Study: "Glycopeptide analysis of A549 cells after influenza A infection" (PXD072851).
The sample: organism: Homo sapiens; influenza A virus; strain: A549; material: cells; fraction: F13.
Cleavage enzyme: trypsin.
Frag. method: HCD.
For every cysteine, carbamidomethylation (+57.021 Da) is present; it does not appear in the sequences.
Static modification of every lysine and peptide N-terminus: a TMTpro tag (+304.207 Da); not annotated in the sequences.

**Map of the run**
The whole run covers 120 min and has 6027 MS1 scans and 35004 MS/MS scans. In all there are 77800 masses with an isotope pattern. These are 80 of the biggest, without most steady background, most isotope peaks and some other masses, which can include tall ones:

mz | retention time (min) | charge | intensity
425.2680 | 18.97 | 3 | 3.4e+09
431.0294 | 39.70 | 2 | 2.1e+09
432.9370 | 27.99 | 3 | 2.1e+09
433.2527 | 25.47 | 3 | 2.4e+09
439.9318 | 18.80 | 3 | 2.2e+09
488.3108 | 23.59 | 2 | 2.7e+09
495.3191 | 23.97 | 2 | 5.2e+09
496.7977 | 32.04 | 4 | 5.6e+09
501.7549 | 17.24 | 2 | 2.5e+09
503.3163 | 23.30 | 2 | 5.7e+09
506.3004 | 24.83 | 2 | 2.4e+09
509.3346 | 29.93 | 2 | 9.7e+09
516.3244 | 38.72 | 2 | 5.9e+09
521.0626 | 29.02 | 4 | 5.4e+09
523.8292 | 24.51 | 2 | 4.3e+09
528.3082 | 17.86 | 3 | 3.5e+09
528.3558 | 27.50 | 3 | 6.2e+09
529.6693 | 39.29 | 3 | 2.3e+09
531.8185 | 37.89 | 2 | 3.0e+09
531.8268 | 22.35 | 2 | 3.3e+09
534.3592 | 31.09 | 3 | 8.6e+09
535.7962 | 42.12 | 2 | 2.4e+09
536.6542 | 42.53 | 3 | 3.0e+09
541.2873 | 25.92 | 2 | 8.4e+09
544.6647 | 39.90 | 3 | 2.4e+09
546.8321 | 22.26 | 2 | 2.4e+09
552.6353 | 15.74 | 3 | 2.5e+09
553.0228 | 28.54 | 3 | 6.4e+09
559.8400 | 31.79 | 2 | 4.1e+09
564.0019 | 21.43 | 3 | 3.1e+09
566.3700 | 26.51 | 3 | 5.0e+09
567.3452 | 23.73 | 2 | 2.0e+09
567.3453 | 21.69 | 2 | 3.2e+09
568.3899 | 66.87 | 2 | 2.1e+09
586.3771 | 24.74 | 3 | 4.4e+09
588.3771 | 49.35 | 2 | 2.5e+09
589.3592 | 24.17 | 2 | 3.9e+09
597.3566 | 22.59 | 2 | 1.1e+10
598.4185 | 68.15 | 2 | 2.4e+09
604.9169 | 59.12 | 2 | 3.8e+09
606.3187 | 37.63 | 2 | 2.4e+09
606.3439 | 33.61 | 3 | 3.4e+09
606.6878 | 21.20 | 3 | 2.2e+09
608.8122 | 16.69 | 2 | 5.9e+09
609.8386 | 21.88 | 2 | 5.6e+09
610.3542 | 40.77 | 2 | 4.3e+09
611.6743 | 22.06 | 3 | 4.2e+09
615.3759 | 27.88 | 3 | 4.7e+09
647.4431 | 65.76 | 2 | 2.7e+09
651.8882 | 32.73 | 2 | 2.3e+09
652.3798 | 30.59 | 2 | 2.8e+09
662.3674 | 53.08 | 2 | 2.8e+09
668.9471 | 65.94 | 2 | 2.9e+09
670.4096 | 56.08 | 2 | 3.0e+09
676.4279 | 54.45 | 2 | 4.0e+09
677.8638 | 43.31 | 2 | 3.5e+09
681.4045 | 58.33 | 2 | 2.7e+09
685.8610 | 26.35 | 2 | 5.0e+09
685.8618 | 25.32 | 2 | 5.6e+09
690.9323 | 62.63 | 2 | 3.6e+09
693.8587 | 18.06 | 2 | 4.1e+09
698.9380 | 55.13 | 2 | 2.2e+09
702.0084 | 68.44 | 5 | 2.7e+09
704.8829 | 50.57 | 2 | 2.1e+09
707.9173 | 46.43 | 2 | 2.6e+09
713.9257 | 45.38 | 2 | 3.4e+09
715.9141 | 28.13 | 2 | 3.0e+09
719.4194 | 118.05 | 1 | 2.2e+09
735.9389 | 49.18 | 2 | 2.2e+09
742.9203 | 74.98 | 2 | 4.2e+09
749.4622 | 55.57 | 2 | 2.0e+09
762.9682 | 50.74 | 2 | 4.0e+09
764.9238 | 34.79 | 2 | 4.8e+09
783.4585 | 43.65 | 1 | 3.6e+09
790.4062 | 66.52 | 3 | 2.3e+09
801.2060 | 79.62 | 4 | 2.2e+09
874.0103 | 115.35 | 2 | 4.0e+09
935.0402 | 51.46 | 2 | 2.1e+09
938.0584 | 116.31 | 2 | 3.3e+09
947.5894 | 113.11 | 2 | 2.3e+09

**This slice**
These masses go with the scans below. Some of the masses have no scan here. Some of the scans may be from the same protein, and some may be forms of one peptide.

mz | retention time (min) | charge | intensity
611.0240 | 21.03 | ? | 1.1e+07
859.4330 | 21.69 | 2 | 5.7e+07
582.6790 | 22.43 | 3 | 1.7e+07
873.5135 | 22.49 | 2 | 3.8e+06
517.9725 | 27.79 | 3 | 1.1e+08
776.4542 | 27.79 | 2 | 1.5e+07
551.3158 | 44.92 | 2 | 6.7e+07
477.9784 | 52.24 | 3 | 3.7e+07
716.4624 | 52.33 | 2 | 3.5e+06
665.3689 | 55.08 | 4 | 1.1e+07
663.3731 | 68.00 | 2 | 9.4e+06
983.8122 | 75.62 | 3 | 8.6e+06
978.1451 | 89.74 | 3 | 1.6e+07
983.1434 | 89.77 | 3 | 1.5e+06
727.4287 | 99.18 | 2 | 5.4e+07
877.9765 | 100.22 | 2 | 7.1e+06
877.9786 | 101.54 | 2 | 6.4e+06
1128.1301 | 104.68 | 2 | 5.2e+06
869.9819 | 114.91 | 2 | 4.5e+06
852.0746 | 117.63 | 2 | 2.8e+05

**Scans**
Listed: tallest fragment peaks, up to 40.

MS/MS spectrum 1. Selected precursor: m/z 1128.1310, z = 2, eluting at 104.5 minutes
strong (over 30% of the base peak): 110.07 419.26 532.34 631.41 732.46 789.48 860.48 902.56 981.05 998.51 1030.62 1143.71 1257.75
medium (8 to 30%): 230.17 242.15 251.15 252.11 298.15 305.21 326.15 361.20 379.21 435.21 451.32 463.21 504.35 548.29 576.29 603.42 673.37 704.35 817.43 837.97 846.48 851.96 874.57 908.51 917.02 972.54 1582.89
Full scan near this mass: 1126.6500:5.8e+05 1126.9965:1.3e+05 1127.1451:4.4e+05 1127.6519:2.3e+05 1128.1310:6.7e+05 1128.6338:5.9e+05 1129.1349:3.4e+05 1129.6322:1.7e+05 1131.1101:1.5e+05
ID: NLVTGIQLNPNNHLQLY (99%)
Protein: WD repeat-containing protein 75 (WDR75, Q8IWA0)
Peak identities: 673.37 y5 | 998.51 y8 | 419.26 b1 | 532.34 b2 | 631.41 b3 | 732.46 b4 | 789.48 b5 | 902.56 b6 | 1030.62 b7 | 1143.71 b8 | 1257.75 b9 | 1582.89 b12 | 860.48 b13^2 | 917.02 b14^2 | 981.05 b15^2 | 851.96 b13-NH3^2 | 908.51 b14-NH3^2 | 972.54 b15-NH3^2 | 504.35 a2 | 603.42 a3 | 874.57 a6 | 242.15 IQ internal | 251.15 HL internal | 252.11 NH internal | 326.15 NPN internal | 379.21 HLQ internal | 463.21 PNNH internal | 576.29 PNNHL internal | 704.35 PNNHLQ internal | 110.07 imm(H) | 305.21 whole tag

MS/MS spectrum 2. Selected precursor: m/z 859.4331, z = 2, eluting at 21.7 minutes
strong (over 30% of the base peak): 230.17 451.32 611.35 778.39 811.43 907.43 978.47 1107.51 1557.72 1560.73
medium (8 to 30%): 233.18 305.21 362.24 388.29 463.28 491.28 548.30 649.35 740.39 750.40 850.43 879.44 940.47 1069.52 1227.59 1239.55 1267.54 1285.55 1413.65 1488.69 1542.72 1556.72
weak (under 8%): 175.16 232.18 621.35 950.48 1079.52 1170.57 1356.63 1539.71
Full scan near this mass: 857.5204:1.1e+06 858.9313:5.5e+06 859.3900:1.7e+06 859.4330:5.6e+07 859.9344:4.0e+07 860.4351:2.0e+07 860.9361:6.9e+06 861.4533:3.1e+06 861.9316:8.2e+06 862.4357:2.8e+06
ID: GEGTEEAECK (99%)
Protein: A-kinase anchor protein 12 (AKAP12, Q02952)
Peak identities: 451.32 y1 | 611.35 y2 | 740.39 y3 | 811.43 y4 | 940.47 y5 | 1069.52 y6 | 1170.57 y7 | 1227.59 y8 | 1356.63 y9 | 362.24 b1 | 491.28 b2 | 548.30 b3 | 649.35 b4 | 778.39 b5 | 907.43 b6 | 978.47 b7 | 1107.51 b8 | 1267.54 b9 | 463.28 a2 | 621.35 a4 | 750.40 a5 | 879.44 a6 | 950.48 a7 | 1079.52 a8 | 1239.55 a9 | 850.43 p-H2O^2 | 305.21 whole tag

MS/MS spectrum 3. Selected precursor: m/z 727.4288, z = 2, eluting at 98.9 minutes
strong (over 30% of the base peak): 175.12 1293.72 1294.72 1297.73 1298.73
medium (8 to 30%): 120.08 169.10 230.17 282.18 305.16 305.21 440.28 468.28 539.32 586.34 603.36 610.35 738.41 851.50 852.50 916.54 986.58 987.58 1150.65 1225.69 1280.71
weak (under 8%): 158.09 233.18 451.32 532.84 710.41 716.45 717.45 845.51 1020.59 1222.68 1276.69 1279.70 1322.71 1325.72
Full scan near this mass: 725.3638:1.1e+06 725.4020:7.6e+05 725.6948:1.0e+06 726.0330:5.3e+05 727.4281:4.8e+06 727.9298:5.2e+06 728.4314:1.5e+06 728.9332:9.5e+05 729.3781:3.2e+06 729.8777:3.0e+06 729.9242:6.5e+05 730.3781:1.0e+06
ID: YAAQLPALFR (99%)
Protein: Proline-, glutamic acid- and leucine-rich protein 1 (PELP1, Q8IZL8)
Peak identities: 175.12 y1 | 603.36 y5 | 716.45 y6 | 986.58 y9 | 468.28 b1 | 539.32 b2 | 610.35 b3 | 738.41 b4 | 851.50 b5 | 158.09 y1-NH3 | 305.16 y2-NH3 | 586.34 y5-NH3 | 440.28 a1 | 710.41 a4 | 282.18 LPA internal | 120.08 imm(F) | 305.21 whole tag | 852.50 b5+i

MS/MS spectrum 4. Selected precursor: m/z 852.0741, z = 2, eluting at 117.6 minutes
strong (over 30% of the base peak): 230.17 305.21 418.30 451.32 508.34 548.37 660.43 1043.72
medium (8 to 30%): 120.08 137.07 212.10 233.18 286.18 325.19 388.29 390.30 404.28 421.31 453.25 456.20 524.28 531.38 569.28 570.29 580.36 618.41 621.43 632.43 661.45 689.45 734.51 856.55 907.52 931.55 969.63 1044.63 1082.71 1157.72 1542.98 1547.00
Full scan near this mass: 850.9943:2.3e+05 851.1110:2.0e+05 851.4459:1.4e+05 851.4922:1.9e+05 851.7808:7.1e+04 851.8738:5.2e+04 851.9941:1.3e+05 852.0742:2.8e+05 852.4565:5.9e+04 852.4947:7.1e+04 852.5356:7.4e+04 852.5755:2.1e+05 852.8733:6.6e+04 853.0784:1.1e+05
ID: LLEPVLLLGK (99%)
Protein: Small ribosomal subunit protein uS9 (RPS16, P62249)
Peak identities: 451.32 y1 | 508.34 y2 | 621.43 y3 | 734.51 y4 | 1043.72 y7 | 418.30 b1 | 531.38 b2 | 660.43 b3 | 856.55 b5 | 969.63 b6 | 1082.71 b7 | 390.30 a1 | 632.43 a3 | 305.21 whole tag

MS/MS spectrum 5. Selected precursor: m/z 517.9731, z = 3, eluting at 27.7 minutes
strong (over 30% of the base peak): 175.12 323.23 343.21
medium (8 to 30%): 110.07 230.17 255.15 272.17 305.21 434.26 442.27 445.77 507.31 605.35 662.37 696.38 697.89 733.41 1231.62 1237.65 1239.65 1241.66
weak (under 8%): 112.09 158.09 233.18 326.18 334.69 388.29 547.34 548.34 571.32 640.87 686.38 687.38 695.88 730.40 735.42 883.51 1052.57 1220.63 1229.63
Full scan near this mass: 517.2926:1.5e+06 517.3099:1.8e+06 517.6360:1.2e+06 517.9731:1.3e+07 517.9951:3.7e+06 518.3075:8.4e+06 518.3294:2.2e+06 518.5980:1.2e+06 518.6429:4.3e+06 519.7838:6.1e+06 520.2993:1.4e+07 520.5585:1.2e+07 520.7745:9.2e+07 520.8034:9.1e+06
ID: ELDKDAPR (99%)
Protein: ESF1 homolog (ESF1, Q9H501)
Peak identities: 175.12 y1 | 272.17 y2 | 343.21 y3 | 445.77 y5^2 | 434.26 b1 | 547.34 b2 | 662.37 b3 | 605.35 b5^2 | 640.87 b6^2 | 158.09 y1-NH3 | 255.15 y2-NH3 | 326.18 y3-NH3 | 548.34 DK internal | 112.09 imm(R-NH3) | 305.21 whole tag

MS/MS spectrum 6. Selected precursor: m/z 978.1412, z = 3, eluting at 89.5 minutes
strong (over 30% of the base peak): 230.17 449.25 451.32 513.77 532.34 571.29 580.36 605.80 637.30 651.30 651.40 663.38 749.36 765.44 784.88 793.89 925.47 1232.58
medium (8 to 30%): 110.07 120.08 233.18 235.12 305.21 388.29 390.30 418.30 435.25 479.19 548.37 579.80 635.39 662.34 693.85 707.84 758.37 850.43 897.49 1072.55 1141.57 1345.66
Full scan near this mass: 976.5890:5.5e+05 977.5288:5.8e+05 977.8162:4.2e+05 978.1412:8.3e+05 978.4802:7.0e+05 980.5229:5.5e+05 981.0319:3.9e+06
ID: INMPHEDCITALCFCNAEK via the M+1 peak (99%)
Protein: WD repeat-containing protein 75 (WDR75, Q8IWA0)
Peak identities: 451.32 y1 | 580.36 y2 | 651.40 y3 | 765.44 y4 | 925.47 y5 | 1072.55 y6 | 1232.58 y7 | 1345.66 y8 | 418.30 b1 | 532.34 b2 | 663.38 b3 | 897.49 b5 | 449.25 b5^2 | 513.77 b6^2 | 1141.57 b7 | 571.29 b7^2 | 651.30 b8^2 | 707.84 b9^2 | 758.37 b10^2 | 793.89 b11^2 | 850.43 b12^2 | 749.36 b10-H2O^2 | 784.88 b11-H2O^2 | 390.30 a1 | 635.39 a3 | 235.12 PH internal | 479.19 PHED internal | 110.07 imm(H) | 120.08 imm(F) | 305.21 whole tag

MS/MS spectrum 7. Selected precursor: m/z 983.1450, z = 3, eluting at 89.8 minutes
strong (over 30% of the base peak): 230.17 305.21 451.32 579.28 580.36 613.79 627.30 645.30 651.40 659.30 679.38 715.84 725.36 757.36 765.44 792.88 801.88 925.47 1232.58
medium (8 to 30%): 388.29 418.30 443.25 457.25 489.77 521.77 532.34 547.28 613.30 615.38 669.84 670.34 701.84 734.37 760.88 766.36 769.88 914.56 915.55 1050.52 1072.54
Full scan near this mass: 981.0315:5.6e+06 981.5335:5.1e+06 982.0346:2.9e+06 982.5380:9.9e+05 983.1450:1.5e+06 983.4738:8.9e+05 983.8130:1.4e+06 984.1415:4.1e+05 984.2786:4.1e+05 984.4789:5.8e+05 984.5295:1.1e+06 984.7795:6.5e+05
ID: INM[Oxidation]PHEDCITALCFCNAEK (99%)
Protein: WD repeat-containing protein 75 (WDR75, Q8IWA0)
Peak identities: 451.32 y1 | 580.36 y2 | 651.40 y3 | 765.44 y4 | 925.47 y5 | 1072.54 y6 | 1232.58 y7 | 418.30 b1 | 532.34 b2 | 679.38 b3 | 457.25 b5^2 | 521.77 b6^2 | 579.28 b7^2 | 659.30 b8^2 | 715.84 b9^2 | 766.36 b10^2 | 801.88 b11^2 | 615.38 b3-CH4SO | 757.36 b10-H2O^2 | 792.88 b11-H2O^2 | 305.21 whole tag

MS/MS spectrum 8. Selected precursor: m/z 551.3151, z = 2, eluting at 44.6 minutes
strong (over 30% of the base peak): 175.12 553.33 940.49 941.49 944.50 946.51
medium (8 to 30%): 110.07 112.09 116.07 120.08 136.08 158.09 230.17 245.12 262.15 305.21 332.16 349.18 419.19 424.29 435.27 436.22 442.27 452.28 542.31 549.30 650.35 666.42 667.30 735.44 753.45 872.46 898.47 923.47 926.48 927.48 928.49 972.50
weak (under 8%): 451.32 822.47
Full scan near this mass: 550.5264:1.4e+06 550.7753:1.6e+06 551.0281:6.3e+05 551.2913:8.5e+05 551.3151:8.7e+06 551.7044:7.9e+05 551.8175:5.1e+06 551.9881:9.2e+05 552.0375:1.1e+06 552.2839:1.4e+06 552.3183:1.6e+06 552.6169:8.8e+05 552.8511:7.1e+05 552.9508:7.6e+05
ID: FTLSSSR (99%)
Protein: WD repeat-containing protein 75 (WDR75, Q8IWA0)
Peak identities: 175.12 y1 | 262.15 y2 | 349.18 y3 | 436.22 y4 | 549.30 y5 | 650.35 y6 | 452.28 b1 | 553.33 b2 | 666.42 b3 | 753.45 b4 | 158.09 y1-NH3 | 245.12 y2-NH3 | 332.16 y3-NH3 | 419.19 y4-NH3 | 735.44 b4-H2O | 822.47 b5-H2O | 424.29 a1 | 542.31 p-H2O^2 | 112.09 imm(R-NH3) | 120.08 imm(F) | 305.21 whole tag

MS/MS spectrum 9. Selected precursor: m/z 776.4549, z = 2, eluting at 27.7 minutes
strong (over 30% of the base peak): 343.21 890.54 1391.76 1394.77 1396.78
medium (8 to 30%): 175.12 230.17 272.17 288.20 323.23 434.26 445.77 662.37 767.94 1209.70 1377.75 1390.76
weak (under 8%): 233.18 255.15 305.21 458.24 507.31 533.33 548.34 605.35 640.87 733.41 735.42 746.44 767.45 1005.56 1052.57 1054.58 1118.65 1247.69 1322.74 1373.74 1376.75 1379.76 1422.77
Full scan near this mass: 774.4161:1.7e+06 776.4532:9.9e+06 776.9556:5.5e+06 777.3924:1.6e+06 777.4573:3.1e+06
The same neutral mass as scan 5, at another charge and at about the same time. Shared peaks include scan 5's b1, b3, b5^2, b6^2, y1, y2, y3 and y5^2.
ID: ELDKDAPR (99%)
Protein: ESF1 homolog (ESF1, Q9H501)
Peak identities: 175.12 y1 | 272.17 y2 | 343.21 y3 | 458.24 y4 | 890.54 y5 | 445.77 y5^2 | 1005.56 y6 | 1118.65 y7 | 434.26 b1 | 662.37 b3 | 1209.70 b5 | 605.35 b5^2 | 640.87 b6^2 | 255.15 y2-NH3 | 767.45 p-H2O^2 | 767.94 p-NH3^2 | 548.34 DK internal | 305.21 whole tag

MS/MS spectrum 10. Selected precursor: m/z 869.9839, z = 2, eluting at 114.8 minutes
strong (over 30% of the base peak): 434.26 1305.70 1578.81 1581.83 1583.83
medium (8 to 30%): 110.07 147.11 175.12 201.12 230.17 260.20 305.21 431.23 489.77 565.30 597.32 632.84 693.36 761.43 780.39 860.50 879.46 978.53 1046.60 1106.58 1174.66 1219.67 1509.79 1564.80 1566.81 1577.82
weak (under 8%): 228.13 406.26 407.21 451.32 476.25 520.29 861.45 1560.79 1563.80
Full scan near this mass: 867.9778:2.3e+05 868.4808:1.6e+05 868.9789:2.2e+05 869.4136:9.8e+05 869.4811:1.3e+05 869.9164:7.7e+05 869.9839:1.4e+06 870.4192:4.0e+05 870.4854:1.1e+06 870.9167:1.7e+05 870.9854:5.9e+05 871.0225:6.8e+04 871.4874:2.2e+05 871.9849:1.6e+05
ID: EMQSVVQLIMTR (99%)
Protein: ESF1 homolog (ESF1, Q9H501)
Peak identities: 175.12 y1 | 407.21 y3 | 520.29 y4 | 761.43 y6 | 860.50 y7 | 1046.60 y9 | 1174.66 y10 | 1305.70 y11 | 434.26 b1 | 565.30 b2 | 693.36 b3 | 780.39 b4 | 879.46 b5 | 978.53 b6 | 1106.58 b7 | 1219.67 b8 | 861.45 b5-H2O | 406.26 a1 | 305.21 whole tag

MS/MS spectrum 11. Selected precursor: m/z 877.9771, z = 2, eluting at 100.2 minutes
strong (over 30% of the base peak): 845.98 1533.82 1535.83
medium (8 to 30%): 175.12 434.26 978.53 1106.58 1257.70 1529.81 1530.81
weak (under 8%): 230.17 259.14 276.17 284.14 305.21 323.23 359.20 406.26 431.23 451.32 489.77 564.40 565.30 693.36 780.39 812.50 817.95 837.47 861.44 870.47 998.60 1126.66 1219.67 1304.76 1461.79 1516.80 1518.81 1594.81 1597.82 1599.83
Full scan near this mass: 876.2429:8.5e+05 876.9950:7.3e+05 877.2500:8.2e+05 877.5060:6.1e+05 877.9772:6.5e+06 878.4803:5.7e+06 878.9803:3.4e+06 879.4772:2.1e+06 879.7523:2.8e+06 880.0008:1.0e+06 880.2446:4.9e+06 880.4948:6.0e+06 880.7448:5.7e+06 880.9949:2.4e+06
Compared with scan 10, this peptide measures about 15.99 Da heavier. The peaks in common include scan 10's b1, b2, b3, b4, b6, b7, b8 and y1.
ID: EMQSVVQLIM[Oxidation]TR (99%)
Protein: ESF1 homolog (ESF1, Q9H501)
Peak identities: 175.12 y1 | 276.17 y2 | 434.26 b1 | 565.30 b2 | 693.36 b3 | 780.39 b4 | 978.53 b6 | 1106.58 b7 | 1219.67 b8 | 259.14 y2-NH3 | 359.20 y3-CH4SO | 812.50 y7-CH4SO | 998.60 y9-CH4SO | 1126.66 y10-CH4SO | 1257.70 y11-CH4SO | 861.44 b5-H2O | 1461.79 b10-H2O | 406.26 a1 | 845.98 p-CH4SO^2 | 305.21 whole tag

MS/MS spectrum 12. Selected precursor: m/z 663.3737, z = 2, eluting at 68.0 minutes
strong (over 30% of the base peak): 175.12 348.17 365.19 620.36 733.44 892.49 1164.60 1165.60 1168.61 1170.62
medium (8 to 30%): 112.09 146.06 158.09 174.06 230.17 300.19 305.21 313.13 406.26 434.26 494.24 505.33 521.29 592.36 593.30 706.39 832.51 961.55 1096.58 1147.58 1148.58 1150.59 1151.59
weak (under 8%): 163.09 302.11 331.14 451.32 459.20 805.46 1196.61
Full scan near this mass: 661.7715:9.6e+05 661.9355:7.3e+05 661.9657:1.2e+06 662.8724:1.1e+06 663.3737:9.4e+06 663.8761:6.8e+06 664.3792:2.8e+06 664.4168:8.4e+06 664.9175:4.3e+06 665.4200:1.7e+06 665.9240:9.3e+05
ID: ESVLVEW[Trp->Kynurenin]R (90%)
Protein: WD repeat-containing protein 75 (WDR75, Q8IWA0)
Peak identities: 175.12 y1 | 365.19 y2 | 494.24 y3 | 593.30 y4 | 706.39 y5 | 805.46 y6 | 892.49 y7 | 434.26 b1 | 521.29 b2 | 620.36 b3 | 733.44 b4 | 832.51 b5 | 961.55 b6 | 158.09 y1-NH3 | 348.17 y2-NH3 | 406.26 a1 | 592.36 a3 | 300.19 SVL internal | 112.09 imm(R-NH3) | 305.21 whole tag

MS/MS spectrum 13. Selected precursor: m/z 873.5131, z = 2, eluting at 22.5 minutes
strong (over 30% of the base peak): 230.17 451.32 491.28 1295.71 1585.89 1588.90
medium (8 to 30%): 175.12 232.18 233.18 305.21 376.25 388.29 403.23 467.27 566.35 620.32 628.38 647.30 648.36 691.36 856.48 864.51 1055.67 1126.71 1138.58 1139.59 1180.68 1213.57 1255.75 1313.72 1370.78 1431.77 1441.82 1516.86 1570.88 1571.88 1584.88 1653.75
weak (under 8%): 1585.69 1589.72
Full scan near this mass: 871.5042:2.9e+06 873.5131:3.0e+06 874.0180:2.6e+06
ID: ADEAGKDK (99%)
Protein: A-kinase anchor protein 12 (AKAP12, Q02952)
Peak identities: 451.32 y1 | 566.35 y2 | 1055.67 y4 | 1126.71 y5 | 1255.75 y6 | 628.38 y6^2 | 1370.78 y7 | 376.25 b1 | 491.28 b2 | 620.32 b3 | 691.36 b4 | 1180.68 b6 | 1295.71 b7 | 648.36 b7^2 | 864.51 p-H2O^2 | 305.21 whole tag

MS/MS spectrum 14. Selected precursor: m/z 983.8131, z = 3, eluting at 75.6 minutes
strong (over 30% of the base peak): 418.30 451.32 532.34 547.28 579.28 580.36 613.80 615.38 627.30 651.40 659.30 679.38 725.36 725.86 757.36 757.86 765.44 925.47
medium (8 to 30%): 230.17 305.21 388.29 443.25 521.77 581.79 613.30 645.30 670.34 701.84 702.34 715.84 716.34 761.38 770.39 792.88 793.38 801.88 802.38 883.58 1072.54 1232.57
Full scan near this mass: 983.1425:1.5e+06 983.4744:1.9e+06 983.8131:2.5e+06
ID: INM[Oxidation]PHEDCITALCFCNAEK via the M+2 peak (99%)
Protein: WD repeat-containing protein 75 (WDR75, Q8IWA0)
Peak identities: 451.32 y1 | 580.36 y2 | 651.40 y3 | 765.44 y4 | 925.47 y5 | 1072.54 y6 | 1232.57 y7 | 418.30 b1 | 532.34 b2 | 679.38 b3 | 521.77 b6^2 | 579.28 b7^2 | 659.30 b8^2 | 715.84 b9^2 | 801.88 b11^2 | 615.38 b3-CH4SO | 757.36 b10-H2O^2 | 792.88 b11-H2O^2 | 305.21 whole tag | 716.34 b9^2+i | 757.86 b10-H2O^2+i | 793.38 b11-H2O^2+i | 802.38 b11^2+i

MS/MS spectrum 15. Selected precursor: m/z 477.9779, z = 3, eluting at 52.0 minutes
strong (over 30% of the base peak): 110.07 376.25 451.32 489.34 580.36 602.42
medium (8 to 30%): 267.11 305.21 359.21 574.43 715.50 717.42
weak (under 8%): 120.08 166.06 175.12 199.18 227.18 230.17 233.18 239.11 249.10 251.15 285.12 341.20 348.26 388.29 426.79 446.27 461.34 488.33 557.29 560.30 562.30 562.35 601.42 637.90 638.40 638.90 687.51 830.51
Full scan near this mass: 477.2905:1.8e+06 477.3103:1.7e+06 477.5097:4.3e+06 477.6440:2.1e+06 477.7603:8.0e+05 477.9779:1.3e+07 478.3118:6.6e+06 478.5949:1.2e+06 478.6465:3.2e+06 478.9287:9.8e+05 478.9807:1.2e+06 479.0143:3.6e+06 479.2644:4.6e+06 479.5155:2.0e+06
ID: ALLIHEK (99%)
Protein: General transcription factor IIE subunit 1 (GTF2E1, P29083)
Peak identities: 451.32 y1 | 580.36 y2 | 717.42 y3 | 359.21 y3^2 | 830.51 y4 | 376.25 b1 | 489.34 b2 | 602.42 b3 | 715.50 b4 | 426.79 b5^2 | 562.35 y2-H2O | 348.26 a1 | 461.34 a2 | 574.43 a3 | 687.51 a4 | 199.18 LL-CO internal | 227.18 LL internal | 239.11 HE-CO internal | 249.10 HE-H2O internal | 251.15 IH internal | 267.11 HE internal | 110.07 imm(H) | 305.21 whole tag

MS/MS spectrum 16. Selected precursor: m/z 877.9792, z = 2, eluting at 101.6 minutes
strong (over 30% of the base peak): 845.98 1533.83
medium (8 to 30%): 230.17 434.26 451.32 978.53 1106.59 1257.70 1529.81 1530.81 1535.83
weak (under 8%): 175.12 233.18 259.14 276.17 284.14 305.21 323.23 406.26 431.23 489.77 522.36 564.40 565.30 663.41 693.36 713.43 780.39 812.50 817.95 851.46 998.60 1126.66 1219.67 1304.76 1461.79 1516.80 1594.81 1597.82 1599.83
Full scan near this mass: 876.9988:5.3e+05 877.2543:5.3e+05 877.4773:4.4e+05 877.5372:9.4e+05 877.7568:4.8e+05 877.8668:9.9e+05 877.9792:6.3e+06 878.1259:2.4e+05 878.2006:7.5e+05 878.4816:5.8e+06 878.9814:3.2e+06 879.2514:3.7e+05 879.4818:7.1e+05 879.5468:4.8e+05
Same precursor as scan 11. Recurring here: that scan's b2, b3, b4, b6, b7, b8, y1 and y2.
ID: EMQSVVQLIM[Oxidation]TR (99%)
Protein: ESF1 homolog (ESF1, Q9H501)
Peak identities: 175.12 y1 | 276.17 y2 | 434.26 b1 | 565.30 b2 | 693.36 b3 | 780.39 b4 | 978.53 b6 | 1106.59 b7 | 1219.67 b8 | 259.14 y2-NH3 | 713.43 y6-CH4SO | 812.50 y7-CH4SO | 998.60 y9-CH4SO | 1126.66 y10-CH4SO | 1257.70 y11-CH4SO | 1461.79 b10-H2O | 406.26 a1 | 845.98 p-CH4SO^2 | 305.21 whole tag

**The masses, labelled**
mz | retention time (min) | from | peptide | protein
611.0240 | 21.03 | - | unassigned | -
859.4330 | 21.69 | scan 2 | GEGTEEAECK | AKAP12
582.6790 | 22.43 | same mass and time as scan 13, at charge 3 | ADEAGKDK | AKAP12
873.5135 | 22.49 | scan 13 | ADEAGKDK | AKAP12
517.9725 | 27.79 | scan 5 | ELDKDAPR | ESF1
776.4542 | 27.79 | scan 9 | ELDKDAPR | ESF1
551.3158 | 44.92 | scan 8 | FTLSSSR | WDR75
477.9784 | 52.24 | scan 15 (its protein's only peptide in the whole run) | ALLIHEK | GTF2E1 (rests on one peptide)
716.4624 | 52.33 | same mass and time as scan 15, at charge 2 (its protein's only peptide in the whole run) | ALLIHEK | GTF2E1 (rests on one peptide)
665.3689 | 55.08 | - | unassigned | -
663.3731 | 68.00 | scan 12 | ESVLVEW[Trp->Kynurenin]R | WDR75
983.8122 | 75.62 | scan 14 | INM[Oxidation]PHEDCITALCFCNAEK via the M+2 peak | WDR75
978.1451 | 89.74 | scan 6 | INMPHEDCITALCFCNAEK via the M+1 peak | WDR75
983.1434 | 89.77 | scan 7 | INM[Oxidation]PHEDCITALCFCNAEK | WDR75
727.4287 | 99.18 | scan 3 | YAAQLPALFR | PELP1
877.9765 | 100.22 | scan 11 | EMQSVVQLIM[Oxidation]TR | ESF1
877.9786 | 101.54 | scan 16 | EMQSVVQLIM[Oxidation]TR | ESF1
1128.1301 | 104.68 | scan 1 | NLVTGIQLNPNNHLQLY | WDR75
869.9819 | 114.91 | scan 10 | EMQSVVQLIMTR | ESF1
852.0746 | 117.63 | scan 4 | LLEPVLLLGK | RPS16

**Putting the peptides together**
- Scans 1, 6, 7, 8, 12 and 14: 4 peptides of WD repeat-containing protein 75 (WDR75, Q8IWA0). These scans cover residues 58-74, 191-197, 269-276 and 437-455 of its 830 residues.
- Scans 2 and 13: 2 peptides of A-kinase anchor protein 12 (AKAP12, Q02952). These scans cover residues 714-721 and 1306-1315 of its 1782 residues.
- Scans 5, 9, 10, 11 and 16: 2 peptides of ESF1 homolog (ESF1, Q9H501). These scans cover residues 209-220 and 335-342 of its 851 residues.